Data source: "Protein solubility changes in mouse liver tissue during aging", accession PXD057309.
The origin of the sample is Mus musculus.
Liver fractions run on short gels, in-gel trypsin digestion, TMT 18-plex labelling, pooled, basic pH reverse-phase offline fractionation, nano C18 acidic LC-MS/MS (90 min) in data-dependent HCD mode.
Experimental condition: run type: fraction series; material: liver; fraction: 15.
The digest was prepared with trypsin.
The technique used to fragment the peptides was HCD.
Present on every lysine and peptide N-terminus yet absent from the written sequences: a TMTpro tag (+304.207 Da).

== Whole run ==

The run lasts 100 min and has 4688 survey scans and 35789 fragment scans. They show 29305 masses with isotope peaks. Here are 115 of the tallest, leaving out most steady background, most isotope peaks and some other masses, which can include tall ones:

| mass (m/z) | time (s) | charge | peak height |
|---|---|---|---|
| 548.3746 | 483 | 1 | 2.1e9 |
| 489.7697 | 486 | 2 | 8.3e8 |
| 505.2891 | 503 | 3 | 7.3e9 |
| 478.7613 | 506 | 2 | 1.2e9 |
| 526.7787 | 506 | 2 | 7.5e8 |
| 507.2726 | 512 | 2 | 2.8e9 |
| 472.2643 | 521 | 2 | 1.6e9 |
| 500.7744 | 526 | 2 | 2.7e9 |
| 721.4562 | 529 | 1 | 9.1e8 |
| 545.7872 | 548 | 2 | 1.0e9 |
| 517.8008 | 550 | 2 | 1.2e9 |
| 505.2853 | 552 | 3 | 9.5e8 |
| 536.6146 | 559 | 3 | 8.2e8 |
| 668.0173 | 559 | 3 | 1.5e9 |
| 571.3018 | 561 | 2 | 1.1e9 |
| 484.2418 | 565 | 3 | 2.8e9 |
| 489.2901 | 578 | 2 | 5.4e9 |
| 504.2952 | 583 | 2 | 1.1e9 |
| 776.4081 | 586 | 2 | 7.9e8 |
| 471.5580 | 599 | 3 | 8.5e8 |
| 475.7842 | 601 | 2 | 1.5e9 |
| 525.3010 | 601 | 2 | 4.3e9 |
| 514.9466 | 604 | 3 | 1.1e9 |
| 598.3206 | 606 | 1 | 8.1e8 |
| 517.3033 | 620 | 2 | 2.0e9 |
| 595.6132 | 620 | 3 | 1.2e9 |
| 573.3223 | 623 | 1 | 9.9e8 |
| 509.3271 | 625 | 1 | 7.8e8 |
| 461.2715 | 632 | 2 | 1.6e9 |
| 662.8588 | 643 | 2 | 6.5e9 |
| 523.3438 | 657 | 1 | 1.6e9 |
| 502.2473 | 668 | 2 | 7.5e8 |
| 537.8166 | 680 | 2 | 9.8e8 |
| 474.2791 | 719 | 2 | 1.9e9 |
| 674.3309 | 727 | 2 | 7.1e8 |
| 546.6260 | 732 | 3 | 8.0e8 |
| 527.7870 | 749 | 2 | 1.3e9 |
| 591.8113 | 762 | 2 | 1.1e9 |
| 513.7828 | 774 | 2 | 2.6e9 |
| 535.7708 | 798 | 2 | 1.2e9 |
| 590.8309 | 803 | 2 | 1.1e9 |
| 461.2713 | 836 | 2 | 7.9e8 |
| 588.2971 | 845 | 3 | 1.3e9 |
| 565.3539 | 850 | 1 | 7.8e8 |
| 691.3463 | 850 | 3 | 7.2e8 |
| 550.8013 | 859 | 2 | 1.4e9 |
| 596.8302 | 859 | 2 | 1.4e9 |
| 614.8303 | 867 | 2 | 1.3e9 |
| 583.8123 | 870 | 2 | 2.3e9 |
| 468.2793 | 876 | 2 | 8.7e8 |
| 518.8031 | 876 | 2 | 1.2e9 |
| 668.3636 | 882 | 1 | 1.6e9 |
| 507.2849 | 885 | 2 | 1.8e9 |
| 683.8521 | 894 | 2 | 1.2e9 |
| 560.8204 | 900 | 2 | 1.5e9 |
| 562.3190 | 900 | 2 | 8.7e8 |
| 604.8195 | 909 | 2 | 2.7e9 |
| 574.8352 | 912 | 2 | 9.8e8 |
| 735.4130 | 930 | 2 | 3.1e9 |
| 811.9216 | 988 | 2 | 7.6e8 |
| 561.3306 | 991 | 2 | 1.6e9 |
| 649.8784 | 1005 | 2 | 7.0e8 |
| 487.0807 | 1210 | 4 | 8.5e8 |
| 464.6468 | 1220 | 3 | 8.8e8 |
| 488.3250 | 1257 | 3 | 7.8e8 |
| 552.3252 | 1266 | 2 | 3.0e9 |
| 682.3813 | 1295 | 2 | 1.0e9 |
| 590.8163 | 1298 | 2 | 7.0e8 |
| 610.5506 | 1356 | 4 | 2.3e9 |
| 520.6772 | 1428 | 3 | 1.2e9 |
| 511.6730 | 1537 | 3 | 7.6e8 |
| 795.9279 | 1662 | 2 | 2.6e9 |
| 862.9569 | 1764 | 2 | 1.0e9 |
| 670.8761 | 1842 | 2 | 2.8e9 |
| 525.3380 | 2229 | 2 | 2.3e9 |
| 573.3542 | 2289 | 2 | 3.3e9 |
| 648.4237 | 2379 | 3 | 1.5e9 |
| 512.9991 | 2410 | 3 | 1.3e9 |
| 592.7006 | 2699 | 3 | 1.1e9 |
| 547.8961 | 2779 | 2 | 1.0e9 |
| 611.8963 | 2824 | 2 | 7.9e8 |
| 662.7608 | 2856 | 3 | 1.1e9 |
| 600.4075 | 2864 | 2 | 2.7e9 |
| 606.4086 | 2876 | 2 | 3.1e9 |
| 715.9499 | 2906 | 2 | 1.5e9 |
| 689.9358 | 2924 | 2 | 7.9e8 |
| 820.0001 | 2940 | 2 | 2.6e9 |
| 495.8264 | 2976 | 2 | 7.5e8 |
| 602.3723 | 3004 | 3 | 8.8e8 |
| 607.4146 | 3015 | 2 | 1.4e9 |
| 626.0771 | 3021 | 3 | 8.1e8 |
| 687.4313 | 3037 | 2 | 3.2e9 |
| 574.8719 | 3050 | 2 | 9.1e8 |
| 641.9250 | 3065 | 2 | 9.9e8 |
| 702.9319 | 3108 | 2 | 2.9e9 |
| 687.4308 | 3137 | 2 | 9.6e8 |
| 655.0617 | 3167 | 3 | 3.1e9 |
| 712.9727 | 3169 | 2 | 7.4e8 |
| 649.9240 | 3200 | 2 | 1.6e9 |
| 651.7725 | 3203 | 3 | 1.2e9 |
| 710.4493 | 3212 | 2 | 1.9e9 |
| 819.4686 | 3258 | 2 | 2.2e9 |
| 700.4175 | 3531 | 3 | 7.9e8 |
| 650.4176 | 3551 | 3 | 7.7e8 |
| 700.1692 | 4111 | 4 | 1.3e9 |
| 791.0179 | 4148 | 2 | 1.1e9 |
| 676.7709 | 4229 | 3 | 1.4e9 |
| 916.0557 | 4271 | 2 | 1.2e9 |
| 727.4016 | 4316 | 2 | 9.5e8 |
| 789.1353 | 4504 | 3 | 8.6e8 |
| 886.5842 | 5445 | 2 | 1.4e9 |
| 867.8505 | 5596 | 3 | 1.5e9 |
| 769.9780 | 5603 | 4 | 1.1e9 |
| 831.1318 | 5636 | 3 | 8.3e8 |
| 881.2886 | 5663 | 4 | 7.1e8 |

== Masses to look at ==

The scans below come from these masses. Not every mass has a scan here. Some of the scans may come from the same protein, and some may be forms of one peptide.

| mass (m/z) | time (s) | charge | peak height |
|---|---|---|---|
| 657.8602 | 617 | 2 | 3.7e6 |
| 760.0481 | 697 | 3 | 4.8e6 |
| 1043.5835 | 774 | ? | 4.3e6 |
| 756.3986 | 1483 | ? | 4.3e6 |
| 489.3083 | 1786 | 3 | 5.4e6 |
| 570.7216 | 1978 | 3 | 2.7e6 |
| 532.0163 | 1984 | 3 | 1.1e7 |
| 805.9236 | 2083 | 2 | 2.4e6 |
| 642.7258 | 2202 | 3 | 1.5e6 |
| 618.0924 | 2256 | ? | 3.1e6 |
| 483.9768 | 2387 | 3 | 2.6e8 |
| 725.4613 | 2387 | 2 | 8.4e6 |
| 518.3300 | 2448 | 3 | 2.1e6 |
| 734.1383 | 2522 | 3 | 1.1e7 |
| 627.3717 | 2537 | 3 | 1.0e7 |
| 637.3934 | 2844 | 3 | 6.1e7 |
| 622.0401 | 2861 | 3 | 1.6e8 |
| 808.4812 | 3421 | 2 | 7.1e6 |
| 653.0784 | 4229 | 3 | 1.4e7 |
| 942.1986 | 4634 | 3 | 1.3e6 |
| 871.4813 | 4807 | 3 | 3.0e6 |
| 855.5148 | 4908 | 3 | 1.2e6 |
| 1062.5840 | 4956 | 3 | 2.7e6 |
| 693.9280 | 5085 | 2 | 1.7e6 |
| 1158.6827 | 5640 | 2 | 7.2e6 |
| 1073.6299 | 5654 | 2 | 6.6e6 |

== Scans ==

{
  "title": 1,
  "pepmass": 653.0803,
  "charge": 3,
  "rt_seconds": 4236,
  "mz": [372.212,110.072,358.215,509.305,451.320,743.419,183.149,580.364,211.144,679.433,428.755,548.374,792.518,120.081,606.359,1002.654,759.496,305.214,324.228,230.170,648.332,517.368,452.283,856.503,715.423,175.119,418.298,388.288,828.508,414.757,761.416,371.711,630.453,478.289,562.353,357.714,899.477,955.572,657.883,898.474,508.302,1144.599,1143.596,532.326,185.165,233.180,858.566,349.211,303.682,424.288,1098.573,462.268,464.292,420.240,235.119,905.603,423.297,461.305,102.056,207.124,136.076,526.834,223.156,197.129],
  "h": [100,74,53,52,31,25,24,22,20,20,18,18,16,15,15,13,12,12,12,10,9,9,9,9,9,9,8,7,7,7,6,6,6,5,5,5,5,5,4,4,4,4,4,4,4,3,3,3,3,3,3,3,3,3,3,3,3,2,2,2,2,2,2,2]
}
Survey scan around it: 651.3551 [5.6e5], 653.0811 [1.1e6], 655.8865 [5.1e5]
Possible sequences:
1. FGPHLVPILVEK (confidence 99%)
Source protein: Rho GTPase-activating protein 25 (Arhgap25, Q8BYW1)
Annotated peaks: 372.212: b4²⁺, 110.072: H immonium, 509.305: b2, 451.320: y1, 743.419: b4, 183.149: internal-PI-CO, 580.364: y2, 211.144: internal-PI, 679.433: y3, 428.755: b5²⁺, 792.518: y4, 120.081: F immonium, 606.359: b3, 1002.654: y6, 305.214: whole tag, 324.228: internal-PIL, 452.283: b1, 856.503: b5, 715.423: a4, 828.508: a5, 478.289: b6²⁺, 562.353: y2-H2O, 955.572: b6, 424.288: a1, 235.119: internal-PH, 905.603: y5, 423.297: internal-LVPI, 102.056: E immonium, 207.124: internal-PH-CO, 197.129: internal-VP

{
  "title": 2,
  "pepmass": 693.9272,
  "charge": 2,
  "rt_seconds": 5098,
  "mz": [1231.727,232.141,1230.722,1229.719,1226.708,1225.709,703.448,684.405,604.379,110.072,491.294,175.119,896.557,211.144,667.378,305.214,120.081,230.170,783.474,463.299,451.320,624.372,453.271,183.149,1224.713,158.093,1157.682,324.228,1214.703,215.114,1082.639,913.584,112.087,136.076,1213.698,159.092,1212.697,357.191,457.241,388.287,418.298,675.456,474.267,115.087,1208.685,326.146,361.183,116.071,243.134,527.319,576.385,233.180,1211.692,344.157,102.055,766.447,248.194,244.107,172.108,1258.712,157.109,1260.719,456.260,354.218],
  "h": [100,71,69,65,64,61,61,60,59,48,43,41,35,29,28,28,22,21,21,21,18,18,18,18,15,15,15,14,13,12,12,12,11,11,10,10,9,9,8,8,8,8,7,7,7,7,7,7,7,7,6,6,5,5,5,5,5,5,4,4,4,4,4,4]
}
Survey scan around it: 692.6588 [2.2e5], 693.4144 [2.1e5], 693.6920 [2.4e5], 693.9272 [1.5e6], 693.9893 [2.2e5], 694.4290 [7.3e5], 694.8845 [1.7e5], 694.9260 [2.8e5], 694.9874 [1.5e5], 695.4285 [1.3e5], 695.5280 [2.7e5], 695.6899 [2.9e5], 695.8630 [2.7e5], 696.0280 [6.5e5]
Possible sequences:
1. WLVPLLEGR (confidence 99%)
Source protein: Acyl-CoA dehydrogenase family member 10 (Acad10, Q8K370)
Annotated peaks: 232.141: y2, 703.448: b3, 684.405: y6, 604.379: b2, 491.294: b1, 175.119: y1, 896.557: y8, 211.144: internal-PL, 667.378: y6-NH3, 305.214: whole tag, 783.474: y7, 463.299: a1, 453.271: internal-PLLE, 183.149: internal-PL-CO, 158.093: y1-NH3, 324.228: internal-PLL, 215.114: y2-NH3, 913.584: b5, 112.087: R-NH3 immonium, 159.092: W immonium, 457.241: y4-NH3, 675.456: a3, 474.267: y4, 361.183: y3, 243.134: internal-LE, 576.385: a2, 344.157: y3-NH3, 102.055: E immonium, 766.447: y7-NH3, 157.109: y1-H2O, 456.260: y4-H2O

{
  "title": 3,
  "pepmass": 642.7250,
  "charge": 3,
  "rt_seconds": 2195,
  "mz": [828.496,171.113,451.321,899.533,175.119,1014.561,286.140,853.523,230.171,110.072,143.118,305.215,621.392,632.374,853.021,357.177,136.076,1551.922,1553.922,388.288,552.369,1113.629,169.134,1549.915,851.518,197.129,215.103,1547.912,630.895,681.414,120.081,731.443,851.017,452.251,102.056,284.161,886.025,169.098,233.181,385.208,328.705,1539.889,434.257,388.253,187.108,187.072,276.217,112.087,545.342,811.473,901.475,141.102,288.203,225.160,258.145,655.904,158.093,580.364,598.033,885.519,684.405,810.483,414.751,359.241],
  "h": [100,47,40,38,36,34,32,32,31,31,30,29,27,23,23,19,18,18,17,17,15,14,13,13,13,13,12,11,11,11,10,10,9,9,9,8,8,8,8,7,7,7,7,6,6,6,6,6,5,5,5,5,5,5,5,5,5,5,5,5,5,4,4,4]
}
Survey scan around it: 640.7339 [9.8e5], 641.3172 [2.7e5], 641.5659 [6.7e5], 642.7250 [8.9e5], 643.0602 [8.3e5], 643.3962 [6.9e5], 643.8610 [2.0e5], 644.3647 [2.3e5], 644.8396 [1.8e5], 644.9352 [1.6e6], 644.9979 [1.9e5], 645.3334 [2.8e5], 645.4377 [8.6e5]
Possible sequences:
1. M(+15.99)LTKFETK (confidence 90%)
Source protein: Coatomer subunit alpha (Copa, Q8CIE6)
Annotated peaks: 451.321: y1, 305.215: whole tag, 621.392: p-CH4SO³⁺, 552.369: y2, 630.895: y5²⁺, 681.414: y3, 120.081: F immonium, 452.251: b1, 102.056: E immonium

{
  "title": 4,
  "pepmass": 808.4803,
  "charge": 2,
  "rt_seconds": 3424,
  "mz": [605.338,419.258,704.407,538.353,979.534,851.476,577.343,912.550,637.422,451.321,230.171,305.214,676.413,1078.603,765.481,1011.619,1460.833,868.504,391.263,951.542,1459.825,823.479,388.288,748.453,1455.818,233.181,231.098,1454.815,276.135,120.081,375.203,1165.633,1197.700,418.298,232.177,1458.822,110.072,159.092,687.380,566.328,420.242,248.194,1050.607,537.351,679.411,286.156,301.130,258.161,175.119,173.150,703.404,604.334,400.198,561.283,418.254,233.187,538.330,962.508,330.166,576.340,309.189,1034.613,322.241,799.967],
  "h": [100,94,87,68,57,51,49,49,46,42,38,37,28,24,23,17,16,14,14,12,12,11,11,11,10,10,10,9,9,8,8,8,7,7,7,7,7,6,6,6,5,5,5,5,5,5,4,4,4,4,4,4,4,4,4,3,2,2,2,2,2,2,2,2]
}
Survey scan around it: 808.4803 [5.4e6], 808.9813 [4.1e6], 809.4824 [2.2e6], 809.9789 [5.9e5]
Possible sequences:
1. NWVFQVSK (confidence 99%)
Source protein: E3 ubiquitin-protein ligase HECTD1 (Hectd1, Q69ZR2)
Annotated peaks: 605.338: b2, 419.258: b1, 704.407: b3, 538.353: y2, 979.534: b5, 851.476: b4, 577.343: a2, 912.550: y5, 637.422: y3, 451.321: y1, 305.214: whole tag, 676.413: a3, 1078.603: b6, 765.481: y4, 1011.619: y6, 391.263: a1, 951.542: a5, 823.479: a4, 748.453: y4-NH3, 276.135: internal-FQ, 120.081: F immonium, 375.203: internal-VFQ, 1165.633: b7, 1197.700: y7, 159.092: W immonium, 687.380: b3-NH3, 1050.607: a6, 286.156: internal-WV, 258.161: internal-WV-CO, 561.283: internal-WVFQ, 962.508: b5-NH3, 799.967: p-NH3²⁺

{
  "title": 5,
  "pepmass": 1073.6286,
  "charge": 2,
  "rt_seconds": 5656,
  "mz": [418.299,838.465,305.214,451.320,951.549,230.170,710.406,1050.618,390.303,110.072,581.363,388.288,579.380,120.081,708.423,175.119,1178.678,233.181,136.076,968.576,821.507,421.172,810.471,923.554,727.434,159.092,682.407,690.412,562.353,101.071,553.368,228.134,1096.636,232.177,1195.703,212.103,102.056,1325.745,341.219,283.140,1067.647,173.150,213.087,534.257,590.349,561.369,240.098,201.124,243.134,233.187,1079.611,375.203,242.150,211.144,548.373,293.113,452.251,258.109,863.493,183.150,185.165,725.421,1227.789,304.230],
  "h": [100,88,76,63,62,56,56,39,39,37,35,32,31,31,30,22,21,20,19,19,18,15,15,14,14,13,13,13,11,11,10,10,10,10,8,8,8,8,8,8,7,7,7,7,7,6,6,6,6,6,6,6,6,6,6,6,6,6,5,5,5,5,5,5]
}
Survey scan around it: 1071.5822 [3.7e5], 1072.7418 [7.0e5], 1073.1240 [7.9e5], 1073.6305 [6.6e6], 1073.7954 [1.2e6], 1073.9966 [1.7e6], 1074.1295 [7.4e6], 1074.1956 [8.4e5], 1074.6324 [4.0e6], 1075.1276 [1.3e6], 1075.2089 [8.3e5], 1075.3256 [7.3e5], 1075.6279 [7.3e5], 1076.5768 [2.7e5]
Possible sequences:
1. LYEQLVQFIEQK (confidence 99%)
Source protein: Acyl-CoA dehydrogenase family member 10 (Acad10, Q8K370)
Annotated peaks: 418.299: b1, 838.465: b4, 305.214: whole tag, 451.320: y1, 951.549: b5, 710.406: b3, 1050.618: b6, 390.303: a1, 581.363: b2, 579.380: y2, 120.081: F immonium, 708.423: y3, 1178.678: b7, 136.076: Y immonium, 968.576: y5, 821.507: y4, 421.172: internal-YEQ, 810.471: a4, 923.554: a5, 682.407: a3, 690.412: y3-H2O, 562.353: y2-NH3, 101.071: Q immonium, 553.368: a2, 228.134: internal-VQ, 1096.636: y6, 1195.703: y7, 102.056: E immonium, 1325.745: b8, 341.219: internal-QLV, 534.257: internal-YEQL, 561.369: y2-H2O, 240.098: internal-EQ-H2O, 243.134: internal-IE, 1079.611: y6-NH3, 375.203: internal-VQF, 242.150: internal-QL, 293.113: internal-YE, 258.109: internal-EQ

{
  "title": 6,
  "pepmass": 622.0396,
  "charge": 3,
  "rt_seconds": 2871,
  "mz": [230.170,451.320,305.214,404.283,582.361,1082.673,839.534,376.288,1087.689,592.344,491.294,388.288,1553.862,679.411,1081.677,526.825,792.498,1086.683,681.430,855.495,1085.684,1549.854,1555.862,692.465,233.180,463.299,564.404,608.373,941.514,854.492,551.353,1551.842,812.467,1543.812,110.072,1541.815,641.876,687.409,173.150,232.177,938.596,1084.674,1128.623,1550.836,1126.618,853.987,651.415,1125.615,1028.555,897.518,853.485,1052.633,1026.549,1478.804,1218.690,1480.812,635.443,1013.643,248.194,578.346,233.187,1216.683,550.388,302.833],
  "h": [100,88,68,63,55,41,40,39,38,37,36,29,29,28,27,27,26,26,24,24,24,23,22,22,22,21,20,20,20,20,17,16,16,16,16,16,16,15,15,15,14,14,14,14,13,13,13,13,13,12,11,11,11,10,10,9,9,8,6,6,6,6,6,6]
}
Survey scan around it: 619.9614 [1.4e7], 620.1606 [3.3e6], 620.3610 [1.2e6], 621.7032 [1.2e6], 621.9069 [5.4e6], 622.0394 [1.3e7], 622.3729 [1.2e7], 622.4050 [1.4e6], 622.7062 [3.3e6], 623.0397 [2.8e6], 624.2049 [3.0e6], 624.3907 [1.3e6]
Possible sequences:
1. WKEMVMK (confidence 99%)
Source protein: Inorganic pyrophosphatase 2, mitochondrial (Ppa2, Q91VM9)
Annotated peaks: 451.320: y1, 305.214: whole tag, 582.361: y2, 592.344: b4²⁺, 491.294: b1, 526.825: b3²⁺, 681.430: y3, 463.299: a1, 941.514: y5, 812.467: y4, 641.876: b5²⁺, 687.409: y6²⁺, 1052.633: b3

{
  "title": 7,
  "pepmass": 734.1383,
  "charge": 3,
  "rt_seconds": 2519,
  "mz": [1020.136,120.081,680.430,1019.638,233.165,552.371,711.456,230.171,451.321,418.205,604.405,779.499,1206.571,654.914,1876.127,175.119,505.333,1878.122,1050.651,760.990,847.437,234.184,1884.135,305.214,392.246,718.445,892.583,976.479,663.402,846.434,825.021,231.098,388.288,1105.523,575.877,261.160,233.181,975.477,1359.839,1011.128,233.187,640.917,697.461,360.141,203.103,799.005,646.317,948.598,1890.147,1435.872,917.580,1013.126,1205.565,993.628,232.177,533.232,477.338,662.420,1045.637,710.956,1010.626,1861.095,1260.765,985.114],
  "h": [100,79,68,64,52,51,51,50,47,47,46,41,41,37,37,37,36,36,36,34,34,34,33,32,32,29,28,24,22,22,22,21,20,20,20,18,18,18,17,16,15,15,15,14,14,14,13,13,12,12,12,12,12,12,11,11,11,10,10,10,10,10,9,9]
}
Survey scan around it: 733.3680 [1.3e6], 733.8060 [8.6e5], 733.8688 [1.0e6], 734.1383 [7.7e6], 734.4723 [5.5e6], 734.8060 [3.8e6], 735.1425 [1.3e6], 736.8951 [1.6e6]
Possible sequences:
1. SLVNKGTLVQTK (confidence 99%)
Source protein: Histone H1.1 (H1-1, P43275)
Annotated peaks: 680.430: y3, 552.371: y2, 711.456: b8²⁺, 451.321: y1, 604.405: b3, 779.499: y4, 654.914: b7²⁺, 505.333: b2, 1050.651: y7, 760.990: b9²⁺, 305.214: whole tag, 392.246: b1, 718.445: b4, 892.583: y5, 663.402: y3-NH3, 825.021: b10²⁺, 575.877: b5²⁺, 799.005: y9²⁺, 993.628: y6, 477.338: a2, 662.420: y3-H2O

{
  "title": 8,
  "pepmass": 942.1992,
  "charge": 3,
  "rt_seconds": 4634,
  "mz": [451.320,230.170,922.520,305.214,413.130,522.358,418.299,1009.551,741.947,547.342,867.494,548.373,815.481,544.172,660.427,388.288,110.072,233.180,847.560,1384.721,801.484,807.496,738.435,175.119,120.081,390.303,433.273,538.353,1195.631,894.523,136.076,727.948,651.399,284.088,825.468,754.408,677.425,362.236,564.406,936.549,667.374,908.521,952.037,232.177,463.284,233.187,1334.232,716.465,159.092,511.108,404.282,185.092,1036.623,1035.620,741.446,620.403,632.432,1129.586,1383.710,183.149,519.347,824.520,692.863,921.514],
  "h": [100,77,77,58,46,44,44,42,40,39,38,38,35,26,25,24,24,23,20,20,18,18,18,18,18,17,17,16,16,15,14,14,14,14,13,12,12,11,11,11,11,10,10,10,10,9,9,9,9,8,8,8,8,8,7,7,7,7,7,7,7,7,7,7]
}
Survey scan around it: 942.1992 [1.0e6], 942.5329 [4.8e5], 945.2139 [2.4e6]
Possible sequences:
1. LEIFKNEFWSPSSEAK (confidence 99%)
Source protein: Rho GTPase-activating protein 25 (Arhgap25, Q8BYW1)
Annotated peaks: 451.320: y1, 922.520: y6, 305.214: whole tag, 522.358: y2, 418.299: b1, 1009.551: y7, 741.947: b7²⁺, 547.342: b2, 815.481: b8²⁺, 660.427: b3, 807.496: b4, 738.435: y4, 120.081: F immonium, 390.303: a1, 1195.631: y8, 651.399: y3, 825.468: y5, 677.425: b6²⁺, 908.521: b9²⁺, 952.037: b10²⁺, 159.092: W immonium, 185.092: internal-SP, 620.403: b5²⁺, 632.432: a3, 519.347: a2

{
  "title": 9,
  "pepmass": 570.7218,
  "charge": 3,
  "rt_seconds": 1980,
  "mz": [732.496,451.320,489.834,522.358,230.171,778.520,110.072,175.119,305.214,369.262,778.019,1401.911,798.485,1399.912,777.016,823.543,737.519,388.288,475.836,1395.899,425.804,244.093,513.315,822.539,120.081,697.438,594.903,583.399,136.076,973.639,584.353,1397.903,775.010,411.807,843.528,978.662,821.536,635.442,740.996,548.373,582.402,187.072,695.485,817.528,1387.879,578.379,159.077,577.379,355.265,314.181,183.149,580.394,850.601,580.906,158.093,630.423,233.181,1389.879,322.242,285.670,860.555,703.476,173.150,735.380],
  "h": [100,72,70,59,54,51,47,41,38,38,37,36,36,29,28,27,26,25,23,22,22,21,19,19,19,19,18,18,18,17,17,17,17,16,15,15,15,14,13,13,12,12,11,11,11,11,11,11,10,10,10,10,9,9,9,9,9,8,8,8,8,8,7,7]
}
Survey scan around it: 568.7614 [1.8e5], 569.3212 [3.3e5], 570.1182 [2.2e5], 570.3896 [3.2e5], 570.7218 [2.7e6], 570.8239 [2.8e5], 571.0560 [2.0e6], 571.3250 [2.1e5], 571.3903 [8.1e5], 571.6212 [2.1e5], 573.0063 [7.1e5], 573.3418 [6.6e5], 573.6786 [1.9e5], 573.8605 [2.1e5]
Possible sequences:
1. KIQPLAK (confidence 99%)
Source protein: Trifunctional purine biosynthetic protein adenosine-3 (Gart, Q64737)
Annotated peaks: 732.496: y4, 451.320: y1, 489.834: b3²⁺, 522.358: y2, 305.214: whole tag, 369.262: b1²⁺, 737.519: b1, 425.804: b2²⁺, 594.903: b5²⁺, 973.639: y6, 843.528: y5-NH3, 978.662: b3, 635.442: y3, 850.601: b2, 630.423: b6²⁺, 860.555: y5

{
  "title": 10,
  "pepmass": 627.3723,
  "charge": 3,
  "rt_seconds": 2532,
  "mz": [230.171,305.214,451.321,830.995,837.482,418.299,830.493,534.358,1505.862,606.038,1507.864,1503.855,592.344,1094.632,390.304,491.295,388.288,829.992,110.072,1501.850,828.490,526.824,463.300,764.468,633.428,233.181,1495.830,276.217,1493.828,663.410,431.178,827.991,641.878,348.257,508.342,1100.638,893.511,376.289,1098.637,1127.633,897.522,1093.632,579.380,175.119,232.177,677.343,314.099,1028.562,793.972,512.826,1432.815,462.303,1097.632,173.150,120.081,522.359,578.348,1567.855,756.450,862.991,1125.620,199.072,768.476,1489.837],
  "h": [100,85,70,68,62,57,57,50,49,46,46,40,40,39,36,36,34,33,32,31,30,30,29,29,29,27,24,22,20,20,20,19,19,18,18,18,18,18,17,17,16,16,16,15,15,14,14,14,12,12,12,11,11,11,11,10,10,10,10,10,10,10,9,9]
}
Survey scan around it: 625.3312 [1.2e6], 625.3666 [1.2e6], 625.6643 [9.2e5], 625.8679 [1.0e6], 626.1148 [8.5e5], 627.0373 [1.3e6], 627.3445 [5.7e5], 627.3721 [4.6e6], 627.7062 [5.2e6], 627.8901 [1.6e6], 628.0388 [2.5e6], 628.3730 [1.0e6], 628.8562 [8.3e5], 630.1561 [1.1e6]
Relative to scan 6, the neutral mass is about 16.00 Da heavier. The peaks in common include that scan's b1, b3²⁺, b4²⁺, b5²⁺ and y1.
Possible sequences:
1. WKEMVM(+15.99)K (confidence 90%)
Source protein: Inorganic pyrophosphatase 2, mitochondrial (Ppa2, Q91VM9)
Annotated peaks: 305.214: whole tag, 451.321: y1, 534.358: y2-CH4SO, 606.038: p-CH4SO³⁺, 592.344: b4²⁺, 491.295: b1, 526.824: b3²⁺, 463.300: a1, 764.468: y4-CH4SO, 633.428: y3-CH4SO, 641.878: b5²⁺, 893.511: y5-CH4SO, 462.303: b2²⁺

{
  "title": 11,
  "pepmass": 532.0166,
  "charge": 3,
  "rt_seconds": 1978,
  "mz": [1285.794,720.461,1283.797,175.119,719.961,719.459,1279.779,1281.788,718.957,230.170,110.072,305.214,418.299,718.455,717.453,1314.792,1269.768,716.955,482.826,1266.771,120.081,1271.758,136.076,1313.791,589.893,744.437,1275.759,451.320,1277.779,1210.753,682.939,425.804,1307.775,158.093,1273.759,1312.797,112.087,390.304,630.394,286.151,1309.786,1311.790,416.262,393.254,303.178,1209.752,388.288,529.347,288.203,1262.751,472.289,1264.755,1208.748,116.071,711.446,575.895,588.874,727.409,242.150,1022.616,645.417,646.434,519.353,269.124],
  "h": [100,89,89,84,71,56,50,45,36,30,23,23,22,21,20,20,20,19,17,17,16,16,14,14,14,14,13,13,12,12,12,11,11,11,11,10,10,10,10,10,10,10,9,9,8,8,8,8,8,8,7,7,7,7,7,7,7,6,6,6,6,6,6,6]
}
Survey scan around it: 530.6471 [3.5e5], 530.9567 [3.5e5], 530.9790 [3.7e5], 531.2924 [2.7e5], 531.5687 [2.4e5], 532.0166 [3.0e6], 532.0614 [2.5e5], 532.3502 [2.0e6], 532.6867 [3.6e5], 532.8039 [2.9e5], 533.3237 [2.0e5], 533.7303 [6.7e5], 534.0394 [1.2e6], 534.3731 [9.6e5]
Possible sequences:
1. IKNTILQR (confidence 99%)
Source protein: Trifunctional purine biosynthetic protein adenosine-3 (Gart, Q64737)
Annotated peaks: 175.119: y1, 305.214: whole tag, 418.299: b1, 482.826: b3²⁺, 589.893: b5²⁺, 744.437: y6, 425.804: b2²⁺, 158.093: y1-NH3, 112.087: R-NH3 immonium, 390.304: a1, 630.394: y5, 286.151: y2-NH3, 416.262: y3, 303.178: y2, 529.347: y4, 588.874: y7²⁺, 727.409: y6-NH3, 646.434: b6²⁺

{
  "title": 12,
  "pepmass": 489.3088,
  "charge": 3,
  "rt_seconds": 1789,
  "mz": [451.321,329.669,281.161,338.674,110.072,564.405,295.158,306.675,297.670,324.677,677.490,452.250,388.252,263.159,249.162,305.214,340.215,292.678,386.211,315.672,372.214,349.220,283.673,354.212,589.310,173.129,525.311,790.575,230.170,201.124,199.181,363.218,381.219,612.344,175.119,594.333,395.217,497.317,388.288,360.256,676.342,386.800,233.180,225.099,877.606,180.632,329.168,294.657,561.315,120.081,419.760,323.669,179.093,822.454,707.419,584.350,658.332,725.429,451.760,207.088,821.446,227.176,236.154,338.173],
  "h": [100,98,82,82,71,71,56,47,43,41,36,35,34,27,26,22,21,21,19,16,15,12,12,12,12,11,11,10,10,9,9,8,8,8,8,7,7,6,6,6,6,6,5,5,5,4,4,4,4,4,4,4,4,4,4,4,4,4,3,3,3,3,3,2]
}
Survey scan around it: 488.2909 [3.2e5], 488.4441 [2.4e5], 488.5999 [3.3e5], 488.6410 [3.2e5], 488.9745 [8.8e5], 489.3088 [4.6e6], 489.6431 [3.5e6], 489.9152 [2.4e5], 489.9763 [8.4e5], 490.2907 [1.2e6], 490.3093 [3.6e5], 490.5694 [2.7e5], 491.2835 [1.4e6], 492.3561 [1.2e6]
Possible sequences:
1. M(+15.99)HSLLIK (confidence 99%)
Source protein: Coatomer subunit alpha (Copa, Q8CIE6)
Annotated peaks: 451.321: y1, 329.669: b3-H2O²⁺, 338.674: b3²⁺, 110.072: H immonium, 564.405: y2, 295.158: b2²⁺, 677.490: y3, 452.250: b1, 305.214: whole tag, 386.211: b4-H2O²⁺, 589.310: b2, 173.129: internal-SL-CO, 525.311: b2-CH4SO, 790.575: y4, 201.124: internal-SL, 199.181: internal-LL-CO, 612.344: b3-CH4SO, 395.217: b4²⁺, 676.342: b3, 225.099: internal-HS, 877.606: y5, 561.315: a2, 658.332: b3-H2O, 725.429: b4-CH4SO, 451.760: b5²⁺, 207.088: internal-HS-H2O, 227.176: internal-LL

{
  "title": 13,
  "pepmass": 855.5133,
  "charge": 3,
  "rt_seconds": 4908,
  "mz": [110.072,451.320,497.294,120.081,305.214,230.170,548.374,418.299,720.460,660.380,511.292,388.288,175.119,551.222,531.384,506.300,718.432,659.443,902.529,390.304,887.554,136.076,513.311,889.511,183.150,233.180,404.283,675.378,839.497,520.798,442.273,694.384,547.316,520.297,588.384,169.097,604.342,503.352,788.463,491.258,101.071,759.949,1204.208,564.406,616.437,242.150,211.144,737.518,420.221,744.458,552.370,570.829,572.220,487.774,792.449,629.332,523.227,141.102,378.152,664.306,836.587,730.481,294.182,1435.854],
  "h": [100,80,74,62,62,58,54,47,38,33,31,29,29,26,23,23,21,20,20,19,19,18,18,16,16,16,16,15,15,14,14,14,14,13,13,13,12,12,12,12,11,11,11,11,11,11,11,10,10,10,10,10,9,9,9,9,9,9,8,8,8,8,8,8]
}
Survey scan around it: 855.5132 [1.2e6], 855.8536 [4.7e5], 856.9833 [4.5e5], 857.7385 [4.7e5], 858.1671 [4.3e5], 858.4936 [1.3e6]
Possible sequences:
1. LLQLDLENKTLALAASSR (confidence 99%)
Source protein: GRIP and coiled-coil domain-containing protein 1 (Gcc1, Q9D4H2)
Annotated peaks: 305.214: whole tag, 418.299: b1, 175.119: y1, 531.384: b2, 718.432: y11²⁺, 659.443: b3, 390.304: a1, 887.554: b5, 889.511: y9, 675.378: y7, 839.497: y13²⁺, 604.342: y6, 788.463: y8, 491.258: y5, 101.071: Q immonium, 420.221: y4, 1435.854: y11

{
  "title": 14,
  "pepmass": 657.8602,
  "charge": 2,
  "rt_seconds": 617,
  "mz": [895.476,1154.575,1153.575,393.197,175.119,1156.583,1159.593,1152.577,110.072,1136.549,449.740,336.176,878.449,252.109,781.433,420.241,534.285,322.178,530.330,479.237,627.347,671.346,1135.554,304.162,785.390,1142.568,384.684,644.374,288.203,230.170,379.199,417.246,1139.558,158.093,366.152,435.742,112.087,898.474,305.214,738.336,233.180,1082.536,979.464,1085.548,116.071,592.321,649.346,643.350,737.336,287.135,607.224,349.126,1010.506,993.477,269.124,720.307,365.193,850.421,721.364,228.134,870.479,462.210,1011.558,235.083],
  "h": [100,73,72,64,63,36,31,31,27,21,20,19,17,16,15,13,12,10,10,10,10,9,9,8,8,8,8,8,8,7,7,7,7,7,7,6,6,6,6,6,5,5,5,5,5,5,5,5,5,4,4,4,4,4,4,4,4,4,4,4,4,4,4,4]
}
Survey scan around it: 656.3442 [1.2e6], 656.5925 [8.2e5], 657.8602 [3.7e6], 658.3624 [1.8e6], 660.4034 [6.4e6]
Possible sequences:
1. DNHNLIER (confidence 99%)
Source protein: Transcription factor E3 (Tfe3, Q64092) (or a close relative)
Annotated peaks: 895.476: y7, 393.197: b4²⁺, 175.119: y1, 110.072: H immonium, 449.740: b5²⁺, 878.449: y7-NH3, 252.109: internal-NH, 781.433: y6, 420.241: b1, 534.285: b2, 530.330: y4, 479.237: internal-NHNL, 627.347: y5-NH3, 671.346: b3, 304.162: y2, 785.390: b4, 384.684: b4-NH3²⁺, 644.374: y5, 417.246: y3, 158.093: y1-NH3, 366.152: internal-NHN, 112.087: R-NH3 immonium, 898.474: b5, 305.214: whole tag, 649.346: p-NH3²⁺, 643.350: a3, 287.135: y2-NH3, 365.193: internal-HNL, 228.134: internal-NL, 870.479: a5, 1011.558: b6

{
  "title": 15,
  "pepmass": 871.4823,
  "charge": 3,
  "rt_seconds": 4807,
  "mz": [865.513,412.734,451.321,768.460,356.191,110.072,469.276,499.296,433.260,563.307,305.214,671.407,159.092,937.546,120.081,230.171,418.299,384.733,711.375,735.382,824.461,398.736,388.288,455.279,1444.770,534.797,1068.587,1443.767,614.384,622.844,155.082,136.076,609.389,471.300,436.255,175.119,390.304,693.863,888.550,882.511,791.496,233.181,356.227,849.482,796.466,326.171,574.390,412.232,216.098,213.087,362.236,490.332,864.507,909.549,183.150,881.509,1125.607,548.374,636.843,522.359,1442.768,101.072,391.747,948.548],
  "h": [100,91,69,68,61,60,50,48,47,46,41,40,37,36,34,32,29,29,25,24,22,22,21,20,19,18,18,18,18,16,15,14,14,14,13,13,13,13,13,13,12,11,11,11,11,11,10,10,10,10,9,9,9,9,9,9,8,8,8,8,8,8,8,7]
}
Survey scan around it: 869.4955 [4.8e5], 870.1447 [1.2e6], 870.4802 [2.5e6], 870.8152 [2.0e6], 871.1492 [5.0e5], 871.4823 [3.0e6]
Possible sequences:
1. GHPDLIMGFNTFLPPGYK (confidence 99%)
Source protein: Paired amphipathic helix protein Sin3a (Sin3a, Q60520)
Annotated peaks: 865.513: y5, 412.734: b5²⁺, 451.321: y1, 768.460: y4, 356.191: b4²⁺, 110.072: H immonium, 469.276: b6²⁺, 499.296: b2, 433.260: y5²⁺, 563.307: b8²⁺, 305.214: whole tag, 671.407: y3, 937.546: b6, 120.081: F immonium, 384.733: y4²⁺, 711.375: b4, 735.382: b11-H2O²⁺, 824.461: b5, 534.797: b7²⁺, 1068.587: b7, 614.384: y2, 155.082: internal-PG, 136.076: Y immonium, 471.300: a2, 693.863: b10²⁺, 796.466: a5, 326.171: internal-PDL, 216.098: internal-NT, 213.087: internal-PD, 362.236: b1, 909.549: a6, 1125.607: b8, 636.843: b9²⁺

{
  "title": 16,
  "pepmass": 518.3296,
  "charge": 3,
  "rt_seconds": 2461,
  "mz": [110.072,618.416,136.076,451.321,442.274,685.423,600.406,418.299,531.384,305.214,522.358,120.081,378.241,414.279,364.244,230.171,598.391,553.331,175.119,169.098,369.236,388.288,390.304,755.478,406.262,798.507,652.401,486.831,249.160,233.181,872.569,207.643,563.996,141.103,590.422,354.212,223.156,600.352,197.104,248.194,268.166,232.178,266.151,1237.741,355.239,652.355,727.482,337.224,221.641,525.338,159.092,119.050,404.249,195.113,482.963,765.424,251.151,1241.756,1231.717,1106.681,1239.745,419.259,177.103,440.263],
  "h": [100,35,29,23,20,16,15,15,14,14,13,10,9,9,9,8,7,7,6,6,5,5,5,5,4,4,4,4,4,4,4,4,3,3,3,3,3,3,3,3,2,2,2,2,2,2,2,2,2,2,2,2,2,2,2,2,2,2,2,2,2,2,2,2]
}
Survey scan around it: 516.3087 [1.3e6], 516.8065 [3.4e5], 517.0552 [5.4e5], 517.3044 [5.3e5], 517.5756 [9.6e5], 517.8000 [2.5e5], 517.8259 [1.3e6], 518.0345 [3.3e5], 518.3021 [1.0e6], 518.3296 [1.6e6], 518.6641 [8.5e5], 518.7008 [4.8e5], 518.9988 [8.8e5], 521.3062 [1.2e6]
Possible sequences:
1. ILSHIYAK (confidence 99%)
Source protein: Phosphorylase b kinase regulatory subunit alpha, liver isoform (Phka2, Q8BWJ3)
Annotated peaks: 110.072: H immonium, 618.416: b3, 136.076: Y immonium, 451.321: y1, 685.423: y3, 600.406: b3-H2O, 418.299: b1, 531.384: b2, 305.214: whole tag, 522.358: y2, 378.241: b4²⁺, 369.236: b4-H2O²⁺, 390.304: a1, 755.478: b4, 798.507: y4, 590.422: a3, 223.156: internal-HI-CO, 727.482: a4, 251.151: internal-HI

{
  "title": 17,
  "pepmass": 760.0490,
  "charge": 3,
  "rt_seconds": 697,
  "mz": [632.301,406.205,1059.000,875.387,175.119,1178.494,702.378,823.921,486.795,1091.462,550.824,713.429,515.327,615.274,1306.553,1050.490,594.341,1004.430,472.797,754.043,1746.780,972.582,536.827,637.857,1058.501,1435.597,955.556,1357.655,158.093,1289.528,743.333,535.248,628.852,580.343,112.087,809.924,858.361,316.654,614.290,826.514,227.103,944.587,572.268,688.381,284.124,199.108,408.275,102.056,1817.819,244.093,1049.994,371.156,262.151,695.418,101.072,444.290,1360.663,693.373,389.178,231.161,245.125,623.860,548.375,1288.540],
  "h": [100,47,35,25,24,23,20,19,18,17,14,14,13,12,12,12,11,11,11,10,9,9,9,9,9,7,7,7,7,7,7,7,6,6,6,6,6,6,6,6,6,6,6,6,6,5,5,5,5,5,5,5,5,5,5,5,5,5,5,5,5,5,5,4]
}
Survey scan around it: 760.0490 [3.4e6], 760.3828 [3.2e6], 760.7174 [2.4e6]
Possible sequences:
1. RAPTLEQSSENEPEGSSR (confidence 99%)
Source protein: E3 ubiquitin-protein ligase RLIM (Rlim, Q9WTV7)
Annotated peaks: 632.301: y6, 406.205: y4, 875.387: y8, 175.119: y1, 1178.494: y11, 702.378: b10²⁺, 823.921: b12²⁺, 486.795: b6²⁺, 1091.462: y10, 550.824: b7²⁺, 713.429: b4-NH3, 515.327: b2-NH3, 615.274: y6-NH3, 1306.553: y12, 594.341: b8²⁺, 1004.430: y9, 754.043: p-H2O³⁺, 1746.780: y16, 972.582: b6, 637.857: b9²⁺, 1435.597: y13, 955.556: b6-NH3, 158.093: y1-NH3, 1289.528: y12-NH3, 743.333: y7-H2O, 535.248: y5, 628.852: b9-H2O²⁺, 112.087: R-NH3 immonium, 858.361: y8-NH3, 316.654: y6²⁺, 614.290: y6-H2O, 826.514: b5-NH3, 227.103: internal-EP, 944.587: a6, 284.124: internal-PEG, 199.108: internal-PT, 102.056: E immonium, 1817.819: y17, 244.093: internal-EN, 371.156: internal-PEGS, 262.151: y2, 101.072: Q immonium, 693.373: b10-H2O²⁺, 389.178: y4-NH3, 231.161: b1²⁺, 245.125: y2-NH3, 1288.540: y12-H2O

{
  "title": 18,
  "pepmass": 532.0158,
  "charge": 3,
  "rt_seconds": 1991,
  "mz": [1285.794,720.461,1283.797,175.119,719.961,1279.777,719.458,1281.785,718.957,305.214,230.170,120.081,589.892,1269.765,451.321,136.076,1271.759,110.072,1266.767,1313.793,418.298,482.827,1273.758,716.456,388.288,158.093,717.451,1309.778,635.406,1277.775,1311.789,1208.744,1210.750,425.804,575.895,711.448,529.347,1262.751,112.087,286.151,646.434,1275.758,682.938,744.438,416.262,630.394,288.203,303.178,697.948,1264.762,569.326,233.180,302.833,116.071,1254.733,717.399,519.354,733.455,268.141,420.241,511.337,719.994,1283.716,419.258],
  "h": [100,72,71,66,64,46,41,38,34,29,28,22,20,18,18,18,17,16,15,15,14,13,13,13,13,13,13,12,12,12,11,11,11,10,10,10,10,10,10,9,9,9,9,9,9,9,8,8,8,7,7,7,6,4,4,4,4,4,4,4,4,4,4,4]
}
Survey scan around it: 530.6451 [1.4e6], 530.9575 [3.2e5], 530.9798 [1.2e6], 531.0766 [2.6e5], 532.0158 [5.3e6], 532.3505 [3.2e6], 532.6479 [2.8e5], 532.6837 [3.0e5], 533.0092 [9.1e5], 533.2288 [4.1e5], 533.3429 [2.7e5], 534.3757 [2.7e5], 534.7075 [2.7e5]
The same precursor as scan 11 and at about the same time. Recurring here: scan 11's b5²⁺, b6²⁺, y1, y2, y3, y4, y5 and y6.
Possible sequences:
1. IKNTILQR (confidence 99%)
Source protein: Trifunctional purine biosynthetic protein adenosine-3 (Gart, Q64737)
Annotated peaks: 175.119: y1, 305.214: whole tag, 589.892: b5²⁺, 418.298: b1, 482.827: b3²⁺, 158.093: y1-NH3, 425.804: b2²⁺, 529.347: y4, 112.087: R-NH3 immonium, 286.151: y2-NH3, 646.434: b6²⁺, 744.438: y6, 416.262: y3, 630.394: y5, 303.178: y2, 511.337: y4-H2O

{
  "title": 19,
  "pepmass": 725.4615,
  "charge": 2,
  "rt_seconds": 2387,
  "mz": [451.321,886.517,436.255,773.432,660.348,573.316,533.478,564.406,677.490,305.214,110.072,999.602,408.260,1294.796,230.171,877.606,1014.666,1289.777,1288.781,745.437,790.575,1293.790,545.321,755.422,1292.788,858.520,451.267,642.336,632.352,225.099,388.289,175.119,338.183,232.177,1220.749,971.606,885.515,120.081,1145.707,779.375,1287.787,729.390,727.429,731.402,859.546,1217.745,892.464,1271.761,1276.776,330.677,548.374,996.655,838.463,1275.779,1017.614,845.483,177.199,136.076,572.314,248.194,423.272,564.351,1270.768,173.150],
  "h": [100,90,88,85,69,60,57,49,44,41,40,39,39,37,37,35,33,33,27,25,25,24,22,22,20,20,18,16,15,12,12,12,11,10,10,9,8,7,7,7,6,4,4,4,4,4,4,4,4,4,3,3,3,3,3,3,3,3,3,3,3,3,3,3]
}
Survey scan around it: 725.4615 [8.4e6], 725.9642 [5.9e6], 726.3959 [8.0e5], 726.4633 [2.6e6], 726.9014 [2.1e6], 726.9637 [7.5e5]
Relative to scan 12, this peptide measures about 16.00 Da lighter. Recurring here: scan 12's y1, y2, y3, y4 and y5. Shifted by that mass: that scan's b1 to 436.255, b2 to 573.316, b3 to 660.348.
Possible sequences:
1. MHSLLIK (confidence 99%)
Source protein: Coatomer subunit alpha (Copa, Q8CIE6)
Annotated peaks: 451.321: y1, 886.517: b5, 436.255: b1, 773.432: b4, 660.348: b3, 573.316: b2, 564.406: y2, 677.490: y3, 305.214: whole tag, 110.072: H immonium, 999.602: b6, 408.260: a1, 877.606: y5, 1014.666: y6, 745.437: a4, 790.575: y4, 545.321: a2, 755.422: b4-H2O, 858.520: a5, 451.267: internal-HSLL, 642.336: b3-H2O, 632.352: a3, 225.099: internal-HS, 338.183: internal-HSL, 971.606: a6, 996.655: y6-H2O

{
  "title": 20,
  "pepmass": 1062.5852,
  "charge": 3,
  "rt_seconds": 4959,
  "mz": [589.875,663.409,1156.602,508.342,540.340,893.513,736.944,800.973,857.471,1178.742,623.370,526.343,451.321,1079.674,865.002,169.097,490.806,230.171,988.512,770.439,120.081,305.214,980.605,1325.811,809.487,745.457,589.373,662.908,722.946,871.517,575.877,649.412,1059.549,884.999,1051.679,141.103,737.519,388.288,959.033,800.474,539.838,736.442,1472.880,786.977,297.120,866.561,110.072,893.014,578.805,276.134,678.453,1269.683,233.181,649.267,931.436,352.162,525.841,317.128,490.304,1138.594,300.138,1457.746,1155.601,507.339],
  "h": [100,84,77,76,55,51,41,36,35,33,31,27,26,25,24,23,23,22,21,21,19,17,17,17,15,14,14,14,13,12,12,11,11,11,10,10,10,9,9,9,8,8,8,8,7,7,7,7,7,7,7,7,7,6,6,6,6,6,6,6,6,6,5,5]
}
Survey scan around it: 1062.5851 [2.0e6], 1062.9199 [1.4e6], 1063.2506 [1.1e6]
Possible sequences:
1. KENVVFFQQGMLPAMSFDGK (confidence 99%)
Source protein: UDP-N-acetylhexosamine pyrophosphorylase (Uap1, Q91YN5)
Annotated peaks: 589.875: b5²⁺, 663.409: b6²⁺, 1156.602: y8, 508.342: y2, 540.340: b4²⁺, 893.513: b10²⁺, 736.944: b7²⁺, 800.973: b8²⁺, 857.471: y5, 1178.742: b5, 623.370: y3, 451.321: y1, 1079.674: b4, 865.002: b9²⁺, 169.097: internal-PA, 490.806: b3²⁺, 988.512: y6, 770.439: y4, 120.081: F immonium, 305.214: whole tag, 980.605: b3, 1325.811: b6, 1059.549: y7, 884.999: b10-NH3²⁺, 1051.679: a4, 141.103: internal-PA-CO, 737.519: b1, 959.033: b11²⁺, 1472.880: b7, 866.561: b2, 578.805: y8²⁺, 276.134: internal-FQ, 1269.683: y9, 649.267: internal-PAMSFD, 317.128: internal-QGM, 1138.594: y8-H2O, 300.138: internal-PAM, 1457.746: y11

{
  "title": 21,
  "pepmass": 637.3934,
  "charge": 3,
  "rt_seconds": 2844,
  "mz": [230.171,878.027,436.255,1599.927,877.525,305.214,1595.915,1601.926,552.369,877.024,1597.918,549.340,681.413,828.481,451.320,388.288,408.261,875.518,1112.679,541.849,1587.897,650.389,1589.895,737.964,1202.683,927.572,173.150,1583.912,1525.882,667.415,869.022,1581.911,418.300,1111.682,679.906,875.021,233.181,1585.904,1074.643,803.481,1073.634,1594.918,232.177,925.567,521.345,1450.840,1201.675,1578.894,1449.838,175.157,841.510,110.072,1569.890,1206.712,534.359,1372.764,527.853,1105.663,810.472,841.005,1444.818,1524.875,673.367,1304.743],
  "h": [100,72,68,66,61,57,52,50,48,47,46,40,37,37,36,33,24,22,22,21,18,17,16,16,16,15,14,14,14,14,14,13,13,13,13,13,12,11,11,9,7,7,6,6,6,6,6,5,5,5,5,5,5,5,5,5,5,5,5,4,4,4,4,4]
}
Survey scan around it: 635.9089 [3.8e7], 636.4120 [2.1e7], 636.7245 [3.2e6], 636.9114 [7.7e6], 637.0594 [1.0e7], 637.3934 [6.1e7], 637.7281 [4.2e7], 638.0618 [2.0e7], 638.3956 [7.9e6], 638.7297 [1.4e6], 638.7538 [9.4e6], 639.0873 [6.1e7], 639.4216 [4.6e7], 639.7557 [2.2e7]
Relative to scan 3, the neutral mass is about 15.99 Da lighter. Recurring here: that scan's y1, y2 and y3. Moved by the same mass: that scan's b1 to 436.255.
Possible sequences:
1. MLTKFETK (confidence 99%)
Source protein: Coatomer subunit alpha (Copa, Q8CIE6)
Annotated peaks: 436.255: b1, 305.214: whole tag, 552.369: y2, 549.340: b2, 681.413: y3, 828.481: y4, 451.320: y1, 408.261: a1, 541.849: b4²⁺, 650.389: b3, 737.964: y7²⁺, 679.906: b6²⁺, 521.345: a2, 534.359: y2-H2O, 810.472: y4-H2O

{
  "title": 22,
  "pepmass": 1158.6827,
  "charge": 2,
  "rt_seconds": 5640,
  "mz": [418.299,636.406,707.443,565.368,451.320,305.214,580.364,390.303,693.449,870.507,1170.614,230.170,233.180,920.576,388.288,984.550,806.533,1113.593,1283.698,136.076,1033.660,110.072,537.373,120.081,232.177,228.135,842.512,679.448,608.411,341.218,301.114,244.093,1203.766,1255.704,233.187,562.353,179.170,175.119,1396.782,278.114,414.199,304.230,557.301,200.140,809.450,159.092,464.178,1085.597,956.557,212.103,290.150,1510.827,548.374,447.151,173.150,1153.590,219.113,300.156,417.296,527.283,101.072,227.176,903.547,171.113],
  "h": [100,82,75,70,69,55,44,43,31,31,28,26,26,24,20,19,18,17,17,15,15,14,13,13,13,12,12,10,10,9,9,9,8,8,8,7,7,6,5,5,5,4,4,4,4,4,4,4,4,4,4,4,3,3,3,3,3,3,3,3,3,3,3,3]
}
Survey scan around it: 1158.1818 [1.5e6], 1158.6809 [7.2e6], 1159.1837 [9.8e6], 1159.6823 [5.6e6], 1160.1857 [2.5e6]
Possible sequences:
1. LFAAYNEGIINLLEK (confidence 99%)
Source protein: Phosphatidylinositol-binding clathrin assembly protein (Picalm, Q7M6Y3)
Annotated peaks: 418.299: b1, 636.406: b3, 707.443: b4, 565.368: b2, 451.320: y1, 305.214: whole tag, 580.364: y2, 390.303: a1, 693.449: y3, 870.507: b5, 1170.614: b8, 920.576: y5, 984.550: b6, 806.533: y4, 1113.593: b7, 1283.698: b9, 136.076: Y immonium, 1033.660: y6, 537.373: a2, 120.081: F immonium, 228.135: internal-IN, 842.512: a5, 679.448: a4, 608.411: a3, 341.218: internal-IIN, 301.114: internal-NEG, 244.093: internal-NE, 1203.766: y8, 1255.704: a9, 562.353: y2-H2O, 1396.782: b10, 278.114: internal-YN, 414.199: internal-NEGI, 200.140: internal-IN-CO, 464.178: internal-YNEG, 1085.597: a7, 956.557: a6, 290.150: internal-FAA, 1510.827: b11, 1153.590: b8-NH3, 219.113: internal-FA, 300.156: internal-EGI, 227.176: internal-II, 903.547: y5-NH3, 171.113: internal-GI

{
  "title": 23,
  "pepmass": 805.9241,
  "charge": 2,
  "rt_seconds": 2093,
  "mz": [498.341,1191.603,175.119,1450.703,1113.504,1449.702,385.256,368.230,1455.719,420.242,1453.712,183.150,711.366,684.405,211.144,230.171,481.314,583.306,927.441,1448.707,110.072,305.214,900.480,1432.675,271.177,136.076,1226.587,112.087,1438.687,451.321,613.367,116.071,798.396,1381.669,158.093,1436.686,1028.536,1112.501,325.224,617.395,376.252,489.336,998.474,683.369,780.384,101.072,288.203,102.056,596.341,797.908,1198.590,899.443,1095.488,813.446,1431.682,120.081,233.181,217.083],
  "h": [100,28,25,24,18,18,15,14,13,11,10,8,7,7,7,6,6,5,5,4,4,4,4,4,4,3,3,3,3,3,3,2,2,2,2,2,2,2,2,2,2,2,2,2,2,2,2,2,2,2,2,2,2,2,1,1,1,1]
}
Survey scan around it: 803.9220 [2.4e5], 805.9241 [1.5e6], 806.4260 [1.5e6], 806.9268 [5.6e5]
Possible sequences:
1. DYQSEADLPIR (confidence 99%)
Source protein: Zinc finger protein 638 (Znf638, Q61464)
Annotated peaks: 498.341: y4, 1191.603: y10, 175.119: y1, 1113.504: b7, 385.256: y3, 368.230: y3-NH3, 420.242: b1, 183.150: internal-LP-CO, 711.366: b3, 684.405: y6, 211.144: internal-LP, 481.314: y4-NH3, 583.306: b2, 927.441: b5, 305.214: whole tag, 900.480: y8, 271.177: y2-NH3, 136.076: Y immonium, 1226.587: b8, 112.087: R-NH3 immonium, 613.367: y5, 798.396: b4, 158.093: y1-NH3, 1028.536: y9, 998.474: b6, 683.369: a3, 780.384: b4-H2O, 101.072: Q immonium, 288.203: y2, 102.056: E immonium, 596.341: y5-NH3, 1198.590: a8, 899.443: a5, 1095.488: b7-H2O, 813.446: y7, 217.083: internal-SE

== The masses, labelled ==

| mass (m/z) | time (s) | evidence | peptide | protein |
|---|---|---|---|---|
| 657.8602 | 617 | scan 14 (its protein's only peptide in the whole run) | DNHNLIER | Tfe3 (or a close relative) (rests on one peptide) |
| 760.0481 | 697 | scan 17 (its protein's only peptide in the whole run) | RAPTLEQSSENEPEGSSR | Rlim (rests on one peptide) |
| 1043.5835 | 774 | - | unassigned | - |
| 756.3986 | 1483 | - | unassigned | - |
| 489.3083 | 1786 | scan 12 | M(+15.99)HSLLIK | Copa |
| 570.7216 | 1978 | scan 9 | KIQPLAK | Gart |
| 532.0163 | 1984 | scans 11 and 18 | IKNTILQR | Gart |
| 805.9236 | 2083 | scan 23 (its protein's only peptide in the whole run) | DYQSEADLPIR | Znf638 (rests on one peptide) |
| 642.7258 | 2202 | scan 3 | M(+15.99)LTKFETK | Copa |
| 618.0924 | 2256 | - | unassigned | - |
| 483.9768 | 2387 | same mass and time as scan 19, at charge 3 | MHSLLIK | Copa |
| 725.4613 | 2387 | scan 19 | MHSLLIK | Copa |
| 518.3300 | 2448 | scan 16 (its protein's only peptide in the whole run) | ILSHIYAK | Phka2 (rests on one peptide) |
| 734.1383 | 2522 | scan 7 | SLVNKGTLVQTK | H1-1 |
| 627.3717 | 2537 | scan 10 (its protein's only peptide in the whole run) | WKEMVM(+15.99)K | Ppa2 (rests on one peptide) |
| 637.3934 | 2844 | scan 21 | MLTKFETK | Copa |
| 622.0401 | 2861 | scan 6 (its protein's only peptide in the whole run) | WKEMVMK | Ppa2 (rests on one peptide) |
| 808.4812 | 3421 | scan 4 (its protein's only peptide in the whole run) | NWVFQVSK | Hectd1 (rests on one peptide) |
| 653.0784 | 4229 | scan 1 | FGPHLVPILVEK | Arhgap25 |
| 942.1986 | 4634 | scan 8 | LEIFKNEFWSPSSEAK | Arhgap25 |
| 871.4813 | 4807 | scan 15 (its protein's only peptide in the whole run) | GHPDLIMGFNTFLPPGYK | Sin3a (rests on one peptide) |
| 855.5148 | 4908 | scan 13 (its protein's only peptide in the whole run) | LLQLDLENKTLALAASSR | Gcc1 (rests on one peptide) |
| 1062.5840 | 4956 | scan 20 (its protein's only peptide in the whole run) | KENVVFFQQGMLPAMSFDGK | Uap1 (rests on one peptide) |
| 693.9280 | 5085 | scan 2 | WLVPLLEGR | Acad10 |
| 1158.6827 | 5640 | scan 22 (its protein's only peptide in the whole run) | LFAAYNEGIINLLEK | Picalm (rests on one peptide) |
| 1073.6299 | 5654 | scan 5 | LYEQLVQFIEQK | Acad10 |

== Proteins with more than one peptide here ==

- Scans 1 and 8: 2 peptides of Rho GTPase-activating protein 25 (Arhgap25, Q8BYW1). These scans cover residues 172-183 and 463-478 of its 648 residues.
- Scans 2 and 5: 2 peptides of Acyl-CoA dehydrogenase family member 10 (Acad10, Q8K370). These scans cover residues 666-677 and 779-787 of its 1069 residues.
- Scans 3, 12, 19 and 21: 2 peptides of Coatomer subunit alpha (Copa, Q8CIE6). These scans cover residues 1-8 and 432-438 of its 1224 residues.
- Scans 9, 11 and 18: 2 peptides of Trifunctional purine biosynthetic protein adenosine-3 (Gart, Q64737). These scans cover residues 250-257 and 453-459 of its 1010 residues.